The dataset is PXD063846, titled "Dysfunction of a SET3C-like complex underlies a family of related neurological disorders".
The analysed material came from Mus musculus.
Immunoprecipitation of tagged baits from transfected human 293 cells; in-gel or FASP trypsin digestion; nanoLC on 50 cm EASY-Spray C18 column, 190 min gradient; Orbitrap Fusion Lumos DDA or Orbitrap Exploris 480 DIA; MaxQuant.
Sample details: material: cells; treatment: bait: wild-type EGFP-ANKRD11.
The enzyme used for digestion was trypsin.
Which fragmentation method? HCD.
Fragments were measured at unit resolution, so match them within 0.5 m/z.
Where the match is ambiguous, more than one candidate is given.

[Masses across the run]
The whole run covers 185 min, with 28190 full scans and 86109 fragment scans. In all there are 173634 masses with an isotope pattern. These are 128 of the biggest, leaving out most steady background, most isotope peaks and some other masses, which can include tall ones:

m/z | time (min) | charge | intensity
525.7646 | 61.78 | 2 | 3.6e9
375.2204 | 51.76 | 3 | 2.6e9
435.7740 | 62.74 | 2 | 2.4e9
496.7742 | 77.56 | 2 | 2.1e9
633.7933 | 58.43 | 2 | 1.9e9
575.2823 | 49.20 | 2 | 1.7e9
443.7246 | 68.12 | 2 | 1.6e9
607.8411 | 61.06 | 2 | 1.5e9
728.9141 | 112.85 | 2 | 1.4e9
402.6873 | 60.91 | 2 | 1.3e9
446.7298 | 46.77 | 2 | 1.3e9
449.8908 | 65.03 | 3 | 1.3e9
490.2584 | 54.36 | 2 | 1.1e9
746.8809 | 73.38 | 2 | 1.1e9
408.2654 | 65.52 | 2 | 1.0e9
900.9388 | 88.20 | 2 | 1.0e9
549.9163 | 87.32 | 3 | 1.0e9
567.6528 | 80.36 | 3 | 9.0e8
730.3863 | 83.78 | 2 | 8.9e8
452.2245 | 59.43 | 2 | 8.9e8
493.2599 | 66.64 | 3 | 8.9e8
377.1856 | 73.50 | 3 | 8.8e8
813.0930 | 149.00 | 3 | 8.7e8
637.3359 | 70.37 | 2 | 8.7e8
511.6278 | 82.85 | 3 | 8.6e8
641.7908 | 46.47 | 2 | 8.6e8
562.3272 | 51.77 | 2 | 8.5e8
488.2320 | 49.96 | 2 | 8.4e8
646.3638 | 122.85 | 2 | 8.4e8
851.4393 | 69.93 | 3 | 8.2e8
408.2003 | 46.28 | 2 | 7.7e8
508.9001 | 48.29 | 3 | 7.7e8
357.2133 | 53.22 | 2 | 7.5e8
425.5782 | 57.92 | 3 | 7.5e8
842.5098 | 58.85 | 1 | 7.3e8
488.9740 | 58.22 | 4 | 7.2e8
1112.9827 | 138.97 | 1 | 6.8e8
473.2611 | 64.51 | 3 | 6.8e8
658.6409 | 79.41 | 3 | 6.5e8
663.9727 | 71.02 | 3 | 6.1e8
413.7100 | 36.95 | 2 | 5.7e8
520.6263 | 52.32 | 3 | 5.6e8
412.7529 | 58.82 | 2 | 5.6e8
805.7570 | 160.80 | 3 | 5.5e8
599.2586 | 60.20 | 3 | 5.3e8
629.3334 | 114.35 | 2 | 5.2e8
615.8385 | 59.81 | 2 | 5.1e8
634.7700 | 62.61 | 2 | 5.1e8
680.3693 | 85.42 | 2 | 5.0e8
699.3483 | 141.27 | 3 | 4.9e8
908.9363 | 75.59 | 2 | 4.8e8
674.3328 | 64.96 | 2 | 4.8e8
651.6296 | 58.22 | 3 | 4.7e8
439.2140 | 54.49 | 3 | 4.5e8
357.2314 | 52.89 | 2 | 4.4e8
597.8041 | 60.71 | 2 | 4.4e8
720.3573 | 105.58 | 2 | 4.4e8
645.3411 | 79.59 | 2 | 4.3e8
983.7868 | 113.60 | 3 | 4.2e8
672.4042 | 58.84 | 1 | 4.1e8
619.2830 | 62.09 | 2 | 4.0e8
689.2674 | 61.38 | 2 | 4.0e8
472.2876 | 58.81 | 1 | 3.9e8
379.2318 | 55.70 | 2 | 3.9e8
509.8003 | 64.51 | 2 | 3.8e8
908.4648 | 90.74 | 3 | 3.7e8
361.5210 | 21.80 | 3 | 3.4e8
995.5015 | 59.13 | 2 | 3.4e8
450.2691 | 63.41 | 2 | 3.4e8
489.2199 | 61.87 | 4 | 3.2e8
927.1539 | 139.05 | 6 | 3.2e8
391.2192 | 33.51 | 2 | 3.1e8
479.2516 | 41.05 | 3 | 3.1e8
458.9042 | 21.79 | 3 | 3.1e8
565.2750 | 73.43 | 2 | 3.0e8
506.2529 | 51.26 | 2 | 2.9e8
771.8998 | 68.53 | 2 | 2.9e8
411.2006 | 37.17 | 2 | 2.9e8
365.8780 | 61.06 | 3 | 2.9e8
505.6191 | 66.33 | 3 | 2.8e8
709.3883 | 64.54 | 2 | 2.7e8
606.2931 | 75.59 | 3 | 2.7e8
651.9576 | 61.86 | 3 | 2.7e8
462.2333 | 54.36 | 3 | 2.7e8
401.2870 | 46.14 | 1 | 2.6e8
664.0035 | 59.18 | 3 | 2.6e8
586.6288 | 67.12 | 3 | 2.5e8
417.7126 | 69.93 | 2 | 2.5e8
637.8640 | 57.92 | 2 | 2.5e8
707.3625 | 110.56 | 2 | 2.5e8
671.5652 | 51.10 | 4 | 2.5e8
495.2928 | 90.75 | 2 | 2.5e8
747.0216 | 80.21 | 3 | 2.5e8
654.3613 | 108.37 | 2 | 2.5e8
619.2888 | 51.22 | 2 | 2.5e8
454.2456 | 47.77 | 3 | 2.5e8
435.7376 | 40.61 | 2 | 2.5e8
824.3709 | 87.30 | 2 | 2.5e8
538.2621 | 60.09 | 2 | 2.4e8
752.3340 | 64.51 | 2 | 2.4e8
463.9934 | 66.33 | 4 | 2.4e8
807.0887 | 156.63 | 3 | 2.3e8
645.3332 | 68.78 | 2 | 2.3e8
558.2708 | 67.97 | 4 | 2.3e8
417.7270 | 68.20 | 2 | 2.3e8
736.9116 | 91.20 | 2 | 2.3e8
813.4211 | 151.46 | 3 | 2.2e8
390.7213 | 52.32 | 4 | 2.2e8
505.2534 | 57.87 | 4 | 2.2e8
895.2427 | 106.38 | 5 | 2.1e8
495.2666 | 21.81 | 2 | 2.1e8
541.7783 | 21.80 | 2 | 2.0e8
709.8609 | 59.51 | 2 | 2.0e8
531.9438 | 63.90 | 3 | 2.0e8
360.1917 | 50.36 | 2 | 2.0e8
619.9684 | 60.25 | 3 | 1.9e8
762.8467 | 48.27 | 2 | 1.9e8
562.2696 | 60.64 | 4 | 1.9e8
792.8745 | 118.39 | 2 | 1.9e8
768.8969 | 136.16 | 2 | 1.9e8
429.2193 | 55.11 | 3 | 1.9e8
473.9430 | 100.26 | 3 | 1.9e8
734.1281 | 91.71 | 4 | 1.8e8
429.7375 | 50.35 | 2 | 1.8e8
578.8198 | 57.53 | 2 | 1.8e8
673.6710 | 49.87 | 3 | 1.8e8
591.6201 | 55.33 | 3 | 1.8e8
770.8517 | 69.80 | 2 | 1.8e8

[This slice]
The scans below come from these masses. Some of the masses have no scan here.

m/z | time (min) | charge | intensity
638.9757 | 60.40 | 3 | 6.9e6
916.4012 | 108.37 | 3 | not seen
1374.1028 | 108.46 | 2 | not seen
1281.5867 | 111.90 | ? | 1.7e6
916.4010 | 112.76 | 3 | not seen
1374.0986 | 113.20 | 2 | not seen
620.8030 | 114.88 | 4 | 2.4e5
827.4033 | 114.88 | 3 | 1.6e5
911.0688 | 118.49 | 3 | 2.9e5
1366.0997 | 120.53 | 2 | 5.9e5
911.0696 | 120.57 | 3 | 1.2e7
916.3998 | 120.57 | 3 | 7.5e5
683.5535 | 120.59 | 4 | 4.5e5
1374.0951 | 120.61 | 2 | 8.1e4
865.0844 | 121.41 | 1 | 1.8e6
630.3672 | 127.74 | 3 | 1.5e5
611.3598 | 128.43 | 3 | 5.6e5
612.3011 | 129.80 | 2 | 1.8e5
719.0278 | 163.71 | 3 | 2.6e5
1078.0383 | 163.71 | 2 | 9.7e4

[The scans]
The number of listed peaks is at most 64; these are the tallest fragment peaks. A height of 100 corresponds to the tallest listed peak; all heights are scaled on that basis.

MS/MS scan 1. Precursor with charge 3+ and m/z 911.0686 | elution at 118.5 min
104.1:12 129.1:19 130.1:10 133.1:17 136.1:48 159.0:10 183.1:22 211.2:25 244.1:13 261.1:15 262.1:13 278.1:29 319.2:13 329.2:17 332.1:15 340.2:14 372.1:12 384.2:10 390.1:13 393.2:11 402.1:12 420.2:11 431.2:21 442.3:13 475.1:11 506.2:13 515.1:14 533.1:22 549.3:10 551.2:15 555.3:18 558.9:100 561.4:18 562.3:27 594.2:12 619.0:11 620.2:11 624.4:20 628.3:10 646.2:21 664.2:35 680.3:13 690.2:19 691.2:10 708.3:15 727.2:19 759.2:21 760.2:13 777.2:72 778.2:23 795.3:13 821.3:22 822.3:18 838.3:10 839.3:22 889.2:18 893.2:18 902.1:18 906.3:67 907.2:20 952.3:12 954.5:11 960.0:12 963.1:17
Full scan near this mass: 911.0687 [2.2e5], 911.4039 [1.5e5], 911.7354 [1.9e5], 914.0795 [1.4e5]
Ions assigned: {"261.1": "y2 +NK", "390.1": "y3 +E", "562.3": "y5 +GD", "690.2": "y6 +Q", "777.2": "y7 +S", "906.3": "y8 +E", "558.9": "y10(2+) +PL", "624.4": "y11(2+) +M", "159.0": "b2 +SA", "551.2": "b5 +C[Carbamidomethyl]TM", "664.2": "b6 +L", "372.1": "y3-H2O", "889.2": "y8-NH3", "533.1": "b5-H2O", "646.2": "b6-H2O", "759.2": "b7-H2O or y7-H2O", "104.1": "M immonium", "136.1": "Y immonium", "691.2": "y6 iso1", "778.2": "y7 iso1", "907.2": "y8 iso1"}
Best match: SAC[Carbamidomethyl]TMLLDSEVYNMPLESQGDENK
Estimated probability: 99%

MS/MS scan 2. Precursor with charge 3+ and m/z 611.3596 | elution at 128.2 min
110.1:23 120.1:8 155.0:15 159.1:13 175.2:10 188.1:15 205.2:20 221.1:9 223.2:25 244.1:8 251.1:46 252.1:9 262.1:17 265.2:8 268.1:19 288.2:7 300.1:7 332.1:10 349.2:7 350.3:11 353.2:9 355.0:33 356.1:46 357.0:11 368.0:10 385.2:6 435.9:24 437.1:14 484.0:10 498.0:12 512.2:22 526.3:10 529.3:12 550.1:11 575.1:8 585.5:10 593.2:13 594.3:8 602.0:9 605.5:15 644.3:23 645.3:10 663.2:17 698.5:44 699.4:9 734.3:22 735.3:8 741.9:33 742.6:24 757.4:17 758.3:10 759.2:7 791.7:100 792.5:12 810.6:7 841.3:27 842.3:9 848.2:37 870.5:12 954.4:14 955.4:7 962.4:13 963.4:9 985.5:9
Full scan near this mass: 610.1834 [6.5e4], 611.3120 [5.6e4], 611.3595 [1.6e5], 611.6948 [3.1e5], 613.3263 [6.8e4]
Ions assigned: {"175.2": "y1 +R", "288.2": "y2 +L", "529.3": "y4 +KL", "265.2": "y4(2+)", "644.3": "y5 +D", "757.4": "y6 +L", "870.5": "y7 +L", "435.9": "y7(2+)", "985.5": "y8 +D", "550.1": "y9(2+) +L", "585.5": "y10(2+) +A", "698.5": "y12(2+) +PE", "741.9": "y13(2+) +S", "791.7": "y14(2+) +V", "848.2": "y15(2+) +L", "251.1": "b2 +HL", "350.3": "b3 +V", "663.2": "b6 +SPE", "734.3": "b7 +A", "962.4": "b9 +LD", "512.2": "y4-NH3", "332.1": "b3-H2O or b6(2+)", "605.5": "p-H2O(3+)", "735.3": "b7 iso1", "758.3": "y6 iso1", "963.4": "b9 iso1"}
Best match: HLVSPEALDLLDKLLR
Estimated probability: 99%

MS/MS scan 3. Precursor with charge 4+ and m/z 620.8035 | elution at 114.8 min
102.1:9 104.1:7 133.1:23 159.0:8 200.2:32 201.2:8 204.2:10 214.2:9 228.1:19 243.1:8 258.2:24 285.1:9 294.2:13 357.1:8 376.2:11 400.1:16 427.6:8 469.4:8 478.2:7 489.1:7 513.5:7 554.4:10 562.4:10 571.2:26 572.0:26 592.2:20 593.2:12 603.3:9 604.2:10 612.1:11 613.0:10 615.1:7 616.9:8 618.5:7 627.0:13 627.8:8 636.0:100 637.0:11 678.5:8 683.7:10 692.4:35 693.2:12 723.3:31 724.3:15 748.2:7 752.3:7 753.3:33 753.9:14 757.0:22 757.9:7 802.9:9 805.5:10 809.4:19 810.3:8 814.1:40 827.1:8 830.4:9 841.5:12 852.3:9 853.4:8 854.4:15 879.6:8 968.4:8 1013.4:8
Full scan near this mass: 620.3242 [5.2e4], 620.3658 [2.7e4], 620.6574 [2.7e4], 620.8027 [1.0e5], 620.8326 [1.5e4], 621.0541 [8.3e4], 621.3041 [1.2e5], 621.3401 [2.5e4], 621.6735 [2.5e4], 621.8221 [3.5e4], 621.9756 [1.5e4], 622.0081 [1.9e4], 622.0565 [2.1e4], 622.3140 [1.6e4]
Ions assigned: {"294.2": "y2 +FK", "204.2": "y3(2+) +I", "478.2": "y4 +A", "592.2": "y5 +N", "723.3": "y6 +M", "854.4": "y7 +M", "968.4": "y8 +N", "285.1": "b2 +RK", "571.2": "b9(2+)", "636.0": "b10(2+) +E", "692.4": "b11(2+) +I", "757.0": "b12(2+) +E", "814.1": "b13(2+) +N", "879.6": "b14(2+) +M", "627.0": "b10-H2O(2+)", "104.1": "M immonium", "724.3": "y6 iso1"}
Best match: RKELQENQDEIENMMNAIFK
Estimated probability: 99%

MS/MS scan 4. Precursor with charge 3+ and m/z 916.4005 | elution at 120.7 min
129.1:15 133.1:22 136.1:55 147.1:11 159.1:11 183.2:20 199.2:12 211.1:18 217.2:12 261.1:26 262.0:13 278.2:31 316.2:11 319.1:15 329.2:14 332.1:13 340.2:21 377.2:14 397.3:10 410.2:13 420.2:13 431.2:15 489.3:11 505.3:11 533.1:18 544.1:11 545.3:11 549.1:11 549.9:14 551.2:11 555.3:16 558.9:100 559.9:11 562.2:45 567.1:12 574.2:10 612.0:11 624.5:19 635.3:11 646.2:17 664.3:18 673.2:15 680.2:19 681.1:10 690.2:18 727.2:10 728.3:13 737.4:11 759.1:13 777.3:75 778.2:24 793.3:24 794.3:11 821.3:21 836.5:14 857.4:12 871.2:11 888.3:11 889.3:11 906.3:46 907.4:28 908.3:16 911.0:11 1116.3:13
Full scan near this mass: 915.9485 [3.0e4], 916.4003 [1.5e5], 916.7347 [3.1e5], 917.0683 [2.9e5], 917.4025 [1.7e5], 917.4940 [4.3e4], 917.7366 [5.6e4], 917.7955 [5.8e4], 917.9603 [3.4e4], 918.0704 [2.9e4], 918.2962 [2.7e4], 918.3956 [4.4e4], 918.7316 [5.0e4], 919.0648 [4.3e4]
Against scan 1, this peptide measures about 16.00 Da heavier. Shared peaks include scan 1's b2, y2, y5, y6, y7, y8, y10(2+) and y11(2+). Moved by the same mass: that scan's b5 to 567.1, b6 to 680.2.
Ions assigned: {"147.1": "y1 +K", "261.1": "y2 +N", "505.3": "y4 +DE", "562.2": "y5 +G", "690.2": "y6 +Q", "777.3": "y7 +S", "906.3": "y8 +E", "1116.3": "y10 +PL", "558.9": "y10(2+)", "624.5": "y11(2+) +M", "159.1": "b2 +SA", "319.1": "b3 +C[Carbamidomethyl]", "420.2": "b4 +T", "567.1": "b5 +M[Oxidation]", "680.2": "b6 +L", "793.3": "b7 +L", "673.2": "y6-NH3", "889.3": "y8-NH3", "549.1": "b5-H2O", "136.1": "Y immonium", "681.1": "b6 iso1", "778.2": "y7 iso1", "794.3": "b7 iso1", "907.4": "y8 iso1"}
Best match: SAC[Carbamidomethyl]TM[Oxidation]LLDSEVYNMPLESQGDENK
Estimated probability: 95%
Lower-ranked matches: SAC[Carbamidomethyl]TMLLDSEVYNM[Oxidation]PLESQGDENK (confidence 5%)
Same sequence; the site is what is uncertain.

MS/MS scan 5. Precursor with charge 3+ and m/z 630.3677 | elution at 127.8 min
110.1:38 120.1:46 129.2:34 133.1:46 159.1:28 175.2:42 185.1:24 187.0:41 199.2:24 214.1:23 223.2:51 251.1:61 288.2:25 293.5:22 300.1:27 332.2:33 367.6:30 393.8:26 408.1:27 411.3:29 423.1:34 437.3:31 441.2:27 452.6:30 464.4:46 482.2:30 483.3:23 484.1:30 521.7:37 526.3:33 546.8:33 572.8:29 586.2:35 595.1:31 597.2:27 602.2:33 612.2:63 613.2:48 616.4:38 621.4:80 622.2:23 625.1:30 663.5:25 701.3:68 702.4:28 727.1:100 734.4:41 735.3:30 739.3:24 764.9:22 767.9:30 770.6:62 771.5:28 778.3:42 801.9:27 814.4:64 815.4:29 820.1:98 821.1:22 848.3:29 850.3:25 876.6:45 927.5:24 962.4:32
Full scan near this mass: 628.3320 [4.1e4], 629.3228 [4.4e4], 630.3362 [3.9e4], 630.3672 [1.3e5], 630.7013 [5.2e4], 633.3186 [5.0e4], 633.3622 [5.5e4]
Relative to scan 2, the neutral mass is about 57.02 Da heavier. The peaks in common include that scan's b2, b7, y1 and y2. Moved by the same mass, divided by the ion's charge: scan 2's y4 to 586.2, y5 to 701.3, y6 to 814.4, y7 to 927.5, y7(2+) to 464.4.
Ions assigned: {"175.2": "y1 +R", "288.2": "y2 +L", "586.2": "y4 +K[Carbamidomethyl]L", "701.3": "y5 +D", "814.4": "y6 +L", "927.5": "y7 +L", "464.4": "y7(2+)", "521.7": "y8(2+) +D", "452.6": "y11(3+) +EAL", "727.1": "y12(2+) +P", "770.6": "y13(2+) +S", "820.1": "y14(2+) +V", "876.6": "y15(2+) +L", "251.1": "b2 +HL", "437.3": "b4 +VS", "734.4": "b7 +PEA", "367.6": "b7(2+)", "482.2": "b9(2+) +LD", "595.1": "b11(2+) +LL", "801.9": "b14(2+) +DK[Carbamidomethyl]L", "223.2": "a2", "332.2": "b6(2+) or b3-H2O", "110.1": "H immonium", "702.4": "y5 iso1", "815.4": "y6 iso1"}
Best match: HLVSPEALDLLDK[Carbamidomethyl]LLR
Estimated probability: 70%

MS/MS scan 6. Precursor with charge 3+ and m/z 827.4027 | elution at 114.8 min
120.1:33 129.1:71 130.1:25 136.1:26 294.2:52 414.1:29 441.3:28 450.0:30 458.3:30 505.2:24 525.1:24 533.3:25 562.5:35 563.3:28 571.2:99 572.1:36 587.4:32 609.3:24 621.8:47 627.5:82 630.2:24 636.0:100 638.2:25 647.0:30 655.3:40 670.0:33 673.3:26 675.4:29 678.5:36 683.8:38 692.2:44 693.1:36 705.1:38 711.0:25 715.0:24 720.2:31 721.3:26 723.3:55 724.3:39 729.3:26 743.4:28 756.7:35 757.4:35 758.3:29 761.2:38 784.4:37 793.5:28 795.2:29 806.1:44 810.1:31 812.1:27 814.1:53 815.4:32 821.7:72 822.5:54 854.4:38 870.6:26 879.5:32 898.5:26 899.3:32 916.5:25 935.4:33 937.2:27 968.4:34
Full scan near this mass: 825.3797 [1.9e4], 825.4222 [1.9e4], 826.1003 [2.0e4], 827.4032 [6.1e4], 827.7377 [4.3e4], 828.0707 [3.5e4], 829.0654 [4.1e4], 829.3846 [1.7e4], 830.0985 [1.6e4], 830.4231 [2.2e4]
Same neutral mass as scan 3, in a different charge state and at about the same time. The peaks in common include that scan's b10(2+), b12(2+), b13(2+), b14(2+), y2, y6, y7 and y8.
Ions assigned: {"294.2": "y2 +FK", "723.3": "y6", "854.4": "y7 +M", "968.4": "y8 +N", "414.1": "b3 +RKE", "784.4": "b6 +LQE", "898.5": "b7 +N", "450.0": "b7(2+)", "571.2": "b9(2+) +QD", "636.0": "b10(2+) +E", "756.7": "b12(2+) +IE", "814.1": "b13(2+) +N", "879.5": "b14(2+) +M", "638.2": "b5-NH3", "870.6": "b14-H2O(2+)", "129.1": "a1 or y1-H2O", "692.2": "b11(2+) or b17(3+)", "821.7": "p-H2O(3+)", "120.1": "F immonium"}
Best match: RKELQENQDEIENMMNAIFK
Estimated probability: 99%

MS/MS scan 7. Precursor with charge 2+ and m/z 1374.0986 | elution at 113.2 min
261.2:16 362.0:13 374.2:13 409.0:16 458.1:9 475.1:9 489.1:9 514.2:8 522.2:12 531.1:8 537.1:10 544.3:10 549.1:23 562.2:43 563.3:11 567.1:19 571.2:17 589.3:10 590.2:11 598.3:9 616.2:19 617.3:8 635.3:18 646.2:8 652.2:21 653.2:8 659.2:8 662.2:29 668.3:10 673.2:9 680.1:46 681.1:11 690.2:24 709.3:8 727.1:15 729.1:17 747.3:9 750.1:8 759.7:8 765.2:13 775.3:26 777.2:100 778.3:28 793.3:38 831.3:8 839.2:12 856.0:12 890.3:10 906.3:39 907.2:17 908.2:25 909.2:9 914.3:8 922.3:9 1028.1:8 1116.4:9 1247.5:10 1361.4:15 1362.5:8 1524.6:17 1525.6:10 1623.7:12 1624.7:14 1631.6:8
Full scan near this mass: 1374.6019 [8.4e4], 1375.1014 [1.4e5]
Same neutral mass as scan 4, in a different charge state, but 8 min earlier. Recurring here: that scan's b6, b7, y2, y5, y6, y7, y8 and y10.
Ions assigned: {"261.2": "y2 +NK", "562.2": "y5 +GDE", "690.2": "y6 +Q", "777.2": "y7 +S", "906.3": "y8 +E", "1116.4": "y10 +PL", "1247.5": "y11 +M", "1361.4": "y12 +N", "1524.6": "y13 +Y", "1623.7": "y14 +V", "567.1": "b5", "680.1": "b6 +L", "793.3": "b7 +L", "908.2": "b8 +D", "1631.6": "b14", "673.2": "y6-NH3", "549.1": "b5-H2O", "662.2": "b6-H2O", "775.3": "b7-H2O", "890.3": "b8-H2O", "652.2": "a6", "765.2": "a7", "563.3": "y5 iso1", "681.1": "b6 iso1", "778.3": "y7 iso1", "907.2": "y8 iso1", "909.2": "b8 iso1", "1362.5": "y12 iso1", "1525.6": "y13 iso1", "1624.7": "y14 iso1"}
Best match: SAC[Carbamidomethyl]TM[Oxidation]LLDSEVYNMPLESQGDENK
Estimated probability: 99%

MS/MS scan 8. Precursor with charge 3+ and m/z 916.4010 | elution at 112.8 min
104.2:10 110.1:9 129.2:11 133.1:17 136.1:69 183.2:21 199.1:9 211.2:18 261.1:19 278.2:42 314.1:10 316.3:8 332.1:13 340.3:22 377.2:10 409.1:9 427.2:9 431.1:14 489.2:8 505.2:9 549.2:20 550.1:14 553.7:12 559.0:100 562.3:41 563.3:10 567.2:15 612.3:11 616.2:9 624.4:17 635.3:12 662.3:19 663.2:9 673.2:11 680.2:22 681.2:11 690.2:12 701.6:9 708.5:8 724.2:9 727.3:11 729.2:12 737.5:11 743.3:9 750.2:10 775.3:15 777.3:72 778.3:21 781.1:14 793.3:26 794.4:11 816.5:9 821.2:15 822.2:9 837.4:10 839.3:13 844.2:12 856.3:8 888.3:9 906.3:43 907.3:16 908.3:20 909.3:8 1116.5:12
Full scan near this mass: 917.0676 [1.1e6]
Same neutral mass as scan 7, at another charge and at about the same time. Recurring here: that scan's b7, b8, y2, y5, y6, y7, y8 and y10.
Ions assigned: {"261.1": "y2 +NK", "505.2": "y4 +DE", "562.3": "y5 +G", "690.2": "y6 +Q", "777.3": "y7 +S", "906.3": "y8 +E", "1116.5": "y10 +PL", "559.0": "y10(2+)", "624.4": "y11(2+) +M", "567.2": "b5", "680.2": "b6 +L", "793.3": "b7 +L", "908.3": "b8 +D", "816.5": "b14(2+)", "673.2": "y6-NH3", "888.3": "y8-H2O", "549.2": "b5-H2O", "662.3": "b6-H2O", "775.3": "b7-H2O", "489.2": "b9-H2O(2+)", "136.1": "Y immonium", "563.3": "y5 iso1", "663.2": "b6-H2O iso1", "778.3": "y7 iso1", "794.4": "b7 iso1", "907.3": "y8 iso1", "909.3": "b8 iso1"}
Best match: SAC[Carbamidomethyl]TM[Oxidation]LLDSEVYNMPLESQGDENK
Estimated probability: 99%

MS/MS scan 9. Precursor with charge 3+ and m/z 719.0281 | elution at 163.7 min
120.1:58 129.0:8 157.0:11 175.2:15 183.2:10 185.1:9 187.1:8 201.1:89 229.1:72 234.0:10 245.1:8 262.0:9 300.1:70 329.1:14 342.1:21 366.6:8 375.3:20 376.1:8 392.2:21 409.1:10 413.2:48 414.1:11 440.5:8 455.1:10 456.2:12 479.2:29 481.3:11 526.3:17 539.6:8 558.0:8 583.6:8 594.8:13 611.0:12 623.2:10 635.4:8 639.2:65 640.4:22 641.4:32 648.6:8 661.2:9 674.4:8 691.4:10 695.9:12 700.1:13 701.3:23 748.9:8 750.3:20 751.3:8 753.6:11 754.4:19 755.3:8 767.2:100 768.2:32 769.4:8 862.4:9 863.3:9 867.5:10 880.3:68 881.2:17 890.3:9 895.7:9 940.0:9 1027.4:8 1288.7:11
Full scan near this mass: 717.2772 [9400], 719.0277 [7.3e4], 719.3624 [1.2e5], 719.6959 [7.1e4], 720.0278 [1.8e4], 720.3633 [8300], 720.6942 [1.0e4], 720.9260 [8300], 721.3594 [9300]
Ions assigned: {"175.2": "y1 +R", "392.2": "y3 +GC[Carbamidomethyl]", "479.2": "y4 +S", "639.2": "y5 +C[Carbamidomethyl]", "767.2": "y6 +Q", "880.3": "y7 +I", "1027.4": "y8 +F", "701.3": "y11(2+) +INF", "229.1": "b2 +DI", "300.1": "b3 +A", "413.2": "b4 +L", "526.3": "b5 +L", "641.4": "b6 +D", "754.4": "b7 +L", "867.5": "b8 +I", "157.0": "y1-H2O", "748.9": "y12-H2O(2+)", "623.2": "b6-H2O", "201.1": "a2", "120.1": "F immonium", "414.1": "b4 iso1", "755.3": "b7 iso1", "768.2": "y6 iso1", "881.2": "y7 iso1"}
Best match: DIALLDLINFFIQC[Carbamidomethyl]SGC[Carbamidomethyl]R
Estimated probability: 99%

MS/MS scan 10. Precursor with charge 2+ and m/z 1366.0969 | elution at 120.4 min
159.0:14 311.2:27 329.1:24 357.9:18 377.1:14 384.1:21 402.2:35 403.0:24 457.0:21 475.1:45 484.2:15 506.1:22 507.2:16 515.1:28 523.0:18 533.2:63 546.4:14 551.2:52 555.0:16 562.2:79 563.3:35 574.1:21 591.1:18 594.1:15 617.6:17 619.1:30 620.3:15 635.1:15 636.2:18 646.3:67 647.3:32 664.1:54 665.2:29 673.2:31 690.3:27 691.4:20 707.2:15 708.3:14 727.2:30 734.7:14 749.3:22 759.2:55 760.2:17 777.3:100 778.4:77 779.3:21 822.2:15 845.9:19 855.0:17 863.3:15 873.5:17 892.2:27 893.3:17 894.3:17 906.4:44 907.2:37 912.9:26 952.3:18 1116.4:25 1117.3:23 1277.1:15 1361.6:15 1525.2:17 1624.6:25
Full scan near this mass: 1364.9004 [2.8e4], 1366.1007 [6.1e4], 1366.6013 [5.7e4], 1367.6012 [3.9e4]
Same neutral mass as scan 1, at another charge, but 2 min later. Shared peaks include that scan's b2, b5, b6, y5, y6 and y8.
Ions assigned: {"562.2": "y5", "690.3": "y6 +Q", "906.4": "y8 +ES", "1116.4": "y10 +PL", "1361.6": "y12 +NM", "159.0": "b2 +SA", "551.2": "b5 +C[Carbamidomethyl]TM", "664.1": "b6 +L", "892.2": "b8 +LD", "673.2": "y6-NH3", "402.2": "b4-H2O", "533.2": "b5-H2O", "646.3": "b6-H2O", "523.0": "a5", "636.2": "a6", "749.3": "a7", "759.2": "b7-H2O or y7-H2O", "777.3": "y7 or b7", "563.3": "y5 iso1", "647.3": "b6-H2O iso1", "665.2": "b6 iso1", "893.3": "b8 iso1"}
Best match: SAC[Carbamidomethyl]TMLLDSEVYNMPLESQGDENK
Estimated probability: 90%

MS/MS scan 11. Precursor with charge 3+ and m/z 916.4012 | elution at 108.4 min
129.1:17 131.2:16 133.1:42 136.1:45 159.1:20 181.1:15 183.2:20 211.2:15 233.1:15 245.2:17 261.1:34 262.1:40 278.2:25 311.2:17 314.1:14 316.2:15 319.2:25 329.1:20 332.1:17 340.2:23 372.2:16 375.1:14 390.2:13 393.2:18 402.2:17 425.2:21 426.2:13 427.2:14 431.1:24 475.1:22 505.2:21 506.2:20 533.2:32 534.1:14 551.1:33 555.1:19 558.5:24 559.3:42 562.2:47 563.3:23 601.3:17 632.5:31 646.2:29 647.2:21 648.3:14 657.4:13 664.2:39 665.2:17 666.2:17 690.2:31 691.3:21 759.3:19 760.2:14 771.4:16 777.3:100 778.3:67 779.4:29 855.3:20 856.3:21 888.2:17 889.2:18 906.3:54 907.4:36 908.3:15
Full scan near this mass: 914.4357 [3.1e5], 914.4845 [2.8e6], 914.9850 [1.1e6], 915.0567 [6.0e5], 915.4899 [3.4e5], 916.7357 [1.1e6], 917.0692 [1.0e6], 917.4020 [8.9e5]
The same precursor as scan 8, but 4 min earlier. A modification may sit on another residue here, which would move the fragments between the two sites. Shared peaks include scan 8's y2, y4, y5, y6 and y8.
Ions assigned: {"261.1": "y2 +NK", "390.2": "y3 +E", "505.2": "y4 +D", "562.2": "y5 +G", "690.2": "y6 +Q", "906.3": "y8 +ES", "632.5": "y11(2+) +M[Oxidation]PL", "159.1": "b2 +SA", "319.2": "b3 +C[Carbamidomethyl]", "551.1": "b5 +TM", "664.2": "b6 +L", "372.2": "y3-H2O", "646.2": "b6-H2O", "131.2": "y2(2+) or a2", "759.3": "b7-H2O or y7-H2O", "777.3": "y7 or b7", "136.1": "Y immonium", "563.3": "y5 iso1", "665.2": "b6 iso1", "907.4": "y8 iso1"}
Best match: SAC[Carbamidomethyl]TMLLDSEVYNM[Oxidation]PLESQGDENK
Estimated probability: 99%

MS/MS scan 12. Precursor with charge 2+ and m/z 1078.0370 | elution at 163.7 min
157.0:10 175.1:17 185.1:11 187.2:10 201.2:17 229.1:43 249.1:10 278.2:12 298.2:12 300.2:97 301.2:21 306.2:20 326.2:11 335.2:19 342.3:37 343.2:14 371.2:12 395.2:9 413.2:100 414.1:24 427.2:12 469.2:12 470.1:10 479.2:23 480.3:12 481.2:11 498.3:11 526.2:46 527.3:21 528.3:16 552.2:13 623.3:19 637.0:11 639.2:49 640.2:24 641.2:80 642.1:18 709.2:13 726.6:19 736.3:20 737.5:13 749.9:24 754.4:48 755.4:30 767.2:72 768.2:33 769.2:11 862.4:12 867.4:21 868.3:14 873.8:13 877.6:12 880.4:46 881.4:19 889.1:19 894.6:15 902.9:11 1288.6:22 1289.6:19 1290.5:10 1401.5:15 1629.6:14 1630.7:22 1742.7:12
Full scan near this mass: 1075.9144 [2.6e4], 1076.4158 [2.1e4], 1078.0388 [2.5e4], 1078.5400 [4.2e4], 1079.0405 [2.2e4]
The same neutral mass as scan 9, in a different charge state and at about the same time. The peaks in common include that scan's b6, b7, b8, y1, y4, y5, y6 and y7.
Ions assigned: {"175.1": "y1 +R", "335.2": "y2 +C[Carbamidomethyl]", "479.2": "y4 +SG", "639.2": "y5 +C[Carbamidomethyl]", "767.2": "y6 +Q", "880.4": "y7 +I", "1288.6": "y10 +NFF", "1401.5": "y11 +I", "1629.6": "y13 +DL", "1742.7": "y14 +L", "229.1": "b2 +DI", "300.2": "b3 +A", "413.2": "b4 +L", "526.2": "b5 +L", "641.2": "b6 +D", "754.4": "b7 +L", "867.4": "b8 +I", "157.0": "y1-H2O", "862.4": "y7-H2O", "395.2": "b4-H2O", "623.3": "b6-H2O", "201.2": "a2", "498.3": "a5", "414.1": "b4 iso1", "527.3": "b5 iso1", "640.2": "y5 iso1", "642.1": "b6 iso1", "755.4": "b7 iso1", "768.2": "y6 iso1", "868.3": "b8 iso1", "881.4": "y7 iso1", "1289.6": "y10 iso1"}
Best match: DIALLDLINFFIQC[Carbamidomethyl]SGC[Carbamidomethyl]R
Estimated probability: 99%

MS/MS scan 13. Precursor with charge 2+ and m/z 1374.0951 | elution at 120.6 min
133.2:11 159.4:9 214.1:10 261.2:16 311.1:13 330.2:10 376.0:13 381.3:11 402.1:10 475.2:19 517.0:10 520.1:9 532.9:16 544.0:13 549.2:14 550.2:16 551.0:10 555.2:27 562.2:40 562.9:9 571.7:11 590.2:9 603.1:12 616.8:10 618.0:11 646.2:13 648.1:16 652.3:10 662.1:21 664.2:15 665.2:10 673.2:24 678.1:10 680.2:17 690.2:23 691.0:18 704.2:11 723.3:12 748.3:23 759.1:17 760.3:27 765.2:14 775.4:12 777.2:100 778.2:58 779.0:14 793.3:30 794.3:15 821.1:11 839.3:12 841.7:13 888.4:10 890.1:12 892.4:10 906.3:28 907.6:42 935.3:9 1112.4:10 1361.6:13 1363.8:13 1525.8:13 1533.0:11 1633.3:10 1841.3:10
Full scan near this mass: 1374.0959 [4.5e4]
Same neutral mass as scan 4, at another charge and at about the same time. Recurring here: scan 4's b6, b7, y2, y5, y6, y7 and y8.
Ions assigned: {"261.2": "y2 +NK", "562.2": "y5 +GDE", "690.2": "y6 +Q", "777.2": "y7 +S", "906.3": "y8 +E", "1361.6": "y12", "680.2": "b6", "793.3": "b7 +L", "673.2": "y6-NH3", "760.3": "y7-NH3", "402.1": "b4-H2O", "549.2": "b5-H2O", "662.1": "b6-H2O", "775.4": "b7-H2O", "890.1": "b8-H2O", "652.3": "a6", "765.2": "a7", "778.2": "y7 iso1", "794.3": "b7 iso1"}
Best match: SAC[Carbamidomethyl]TM[Oxidation]LLDSEVYNMPLESQGDENK
Estimated probability: 90%

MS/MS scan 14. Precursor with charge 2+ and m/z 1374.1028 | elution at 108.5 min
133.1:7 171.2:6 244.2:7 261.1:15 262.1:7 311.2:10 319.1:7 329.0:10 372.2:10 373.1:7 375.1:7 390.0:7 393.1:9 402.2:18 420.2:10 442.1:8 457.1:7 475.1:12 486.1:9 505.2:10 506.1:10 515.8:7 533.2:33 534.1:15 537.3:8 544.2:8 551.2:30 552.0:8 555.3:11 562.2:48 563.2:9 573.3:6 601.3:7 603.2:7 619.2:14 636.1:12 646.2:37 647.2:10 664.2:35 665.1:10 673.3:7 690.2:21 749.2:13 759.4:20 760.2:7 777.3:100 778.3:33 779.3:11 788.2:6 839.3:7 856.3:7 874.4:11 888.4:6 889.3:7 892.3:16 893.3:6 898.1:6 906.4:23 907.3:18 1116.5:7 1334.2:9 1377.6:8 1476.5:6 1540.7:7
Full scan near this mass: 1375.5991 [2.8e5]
Same precursor as scan 7, but 5 min earlier. A modification may sit on another residue here, which would move the fragments between the two sites. Recurring here: scan 7's y2, y5, y6, y8 and y10.
Ions assigned: {"261.1": "y2 +NK", "505.2": "y4 +DE", "562.2": "y5 +G", "690.2": "y6 +Q", "906.4": "y8 +ES", "1116.5": "y10 +PL", "1377.6": "y12 +NM[Oxidation]", "1540.7": "y13 +Y", "319.1": "b3 +SAC[Carbamidomethyl]", "420.2": "b4 +T", "551.2": "b5 +M", "664.2": "b6 +L", "892.3": "b8 +LD", "244.2": "y2-NH3", "372.2": "y3-H2O", "544.2": "y5-H2O", "673.3": "y6-NH3", "888.4": "y8-H2O", "889.3": "y8-NH3", "402.2": "b4-H2O", "533.2": "b5-H2O", "646.2": "b6-H2O", "759.4": "b7-H2O", "874.4": "b8-H2O", "777.3": "y7 or b7", "534.1": "b5-H2O iso1", "563.2": "y5 iso1", "647.2": "b6-H2O iso1", "665.1": "b6 iso1", "893.3": "b8 iso1"}
Best match: SAC[Carbamidomethyl]TMLLDSEVYNM[Oxidation]PLESQGDENK
Estimated probability: 99%

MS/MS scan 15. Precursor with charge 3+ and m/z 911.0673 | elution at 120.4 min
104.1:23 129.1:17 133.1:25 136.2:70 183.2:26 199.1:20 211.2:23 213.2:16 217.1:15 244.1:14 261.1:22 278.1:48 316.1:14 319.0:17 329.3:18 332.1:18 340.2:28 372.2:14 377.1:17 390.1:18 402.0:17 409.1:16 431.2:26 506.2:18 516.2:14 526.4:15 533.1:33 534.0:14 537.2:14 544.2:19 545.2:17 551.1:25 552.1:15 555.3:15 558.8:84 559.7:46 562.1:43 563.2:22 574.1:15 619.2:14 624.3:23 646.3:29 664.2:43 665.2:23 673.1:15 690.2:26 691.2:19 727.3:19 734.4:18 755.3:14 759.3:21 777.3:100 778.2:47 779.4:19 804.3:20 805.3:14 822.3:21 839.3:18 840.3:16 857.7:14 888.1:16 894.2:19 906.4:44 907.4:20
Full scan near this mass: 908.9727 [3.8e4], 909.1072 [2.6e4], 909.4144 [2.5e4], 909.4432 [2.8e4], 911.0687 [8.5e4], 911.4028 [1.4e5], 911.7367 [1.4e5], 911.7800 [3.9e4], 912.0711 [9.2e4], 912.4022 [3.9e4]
The same neutral mass as scan 10, at another charge and at about the same time. The peaks in common include that scan's b5, b6, y5, y6 and y8.
Ions assigned: {"261.1": "y2 +NK", "390.1": "y3 +E", "562.1": "y5 +GD", "690.2": "y6 +Q", "906.4": "y8 +ES", "558.8": "y10(2+) +PL", "624.3": "y11(2+) +M", "319.0": "b3 +SAC[Carbamidomethyl]", "551.1": "b5 +TM", "664.2": "b6 +L", "544.2": "y5-H2O", "533.1": "b5-H2O", "759.3": "b7-H2O or y7-H2O", "777.3": "y7 or b7", "104.1": "M immonium", "136.2": "Y immonium", "534.0": "b5-H2O iso1", "665.2": "b6 iso1", "907.4": "y8 iso1"}
Best match: SAC[Carbamidomethyl]TMLLDSEVYNMPLESQGDENK
Estimated probability: 90%

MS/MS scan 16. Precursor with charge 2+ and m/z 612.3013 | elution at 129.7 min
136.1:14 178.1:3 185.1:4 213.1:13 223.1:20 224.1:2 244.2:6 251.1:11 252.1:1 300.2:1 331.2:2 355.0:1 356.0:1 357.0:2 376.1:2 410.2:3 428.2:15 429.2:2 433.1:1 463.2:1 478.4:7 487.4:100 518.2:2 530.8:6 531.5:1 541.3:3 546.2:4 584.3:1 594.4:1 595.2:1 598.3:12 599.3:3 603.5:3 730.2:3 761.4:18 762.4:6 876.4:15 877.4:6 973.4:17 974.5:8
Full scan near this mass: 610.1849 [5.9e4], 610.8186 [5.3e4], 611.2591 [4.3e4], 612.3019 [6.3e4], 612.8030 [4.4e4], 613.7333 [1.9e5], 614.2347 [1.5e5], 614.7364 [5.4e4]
Ions assigned: {"244.2": "y2 +PK", "331.2": "y3 +S", "428.2": "y4 +P", "541.3": "y5 +I", "598.3": "y6 +G", "761.4": "y7 +Y", "876.4": "y8 +D", "973.4": "y9 +P", "487.4": "y9(2+)", "530.8": "y10(2+) +S", "251.1": "b2 +YS", "463.2": "b4 +PD", "410.2": "y4-H2O", "478.4": "y9-H2O(2+)", "223.1": "a2", "603.5": "p-H2O(2+)", "429.2": "y4 iso1", "599.3": "y6 iso1", "762.4": "y7 iso1", "877.4": "y8 iso1", "974.5": "y9 iso1"}
Best match: YSPDYGIPSPK
Estimated probability: 50%
Lower-ranked matches: YSPDYGLPSPK (confidence 50%)
Leucine and isoleucine cannot be told apart here.

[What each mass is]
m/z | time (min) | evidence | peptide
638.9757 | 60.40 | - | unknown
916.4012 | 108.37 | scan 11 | SAC[Carbamidomethyl]TMLLDSEVYNM[Oxidation]PLESQGDENK
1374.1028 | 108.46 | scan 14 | SAC[Carbamidomethyl]TMLLDSEVYNM[Oxidation]PLESQGDENK
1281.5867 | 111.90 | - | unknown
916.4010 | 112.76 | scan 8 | SAC[Carbamidomethyl]TM[Oxidation]LLDSEVYNMPLESQGDENK
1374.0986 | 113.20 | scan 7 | SAC[Carbamidomethyl]TM[Oxidation]LLDSEVYNMPLESQGDENK
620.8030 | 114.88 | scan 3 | RKELQENQDEIENMMNAIFK
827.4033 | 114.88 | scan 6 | RKELQENQDEIENMMNAIFK
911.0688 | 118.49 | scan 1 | SAC[Carbamidomethyl]TMLLDSEVYNMPLESQGDENK
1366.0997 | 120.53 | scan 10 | SAC[Carbamidomethyl]TMLLDSEVYNMPLESQGDENK
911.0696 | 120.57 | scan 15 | SAC[Carbamidomethyl]TMLLDSEVYNMPLESQGDENK
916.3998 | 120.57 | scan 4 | SAC[Carbamidomethyl]TM[Oxidation]LLDSEVYNMPLESQGDENK (site uncertain)
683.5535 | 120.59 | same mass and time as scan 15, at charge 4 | SAC[Carbamidomethyl]TMLLDSEVYNMPLESQGDENK
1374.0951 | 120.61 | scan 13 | SAC[Carbamidomethyl]TM[Oxidation]LLDSEVYNMPLESQGDENK
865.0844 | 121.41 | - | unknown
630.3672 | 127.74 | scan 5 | HLVSPEALDLLDK[Carbamidomethyl]LLR (uncertain)
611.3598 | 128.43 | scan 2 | HLVSPEALDLLDKLLR
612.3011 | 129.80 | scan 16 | YSPDYGIPSPK (I or L uncertain)
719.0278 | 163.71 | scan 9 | DIALLDLINFFIQC[Carbamidomethyl]SGC[Carbamidomethyl]R
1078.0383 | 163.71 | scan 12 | DIALLDLINFFIQC[Carbamidomethyl]SGC[Carbamidomethyl]R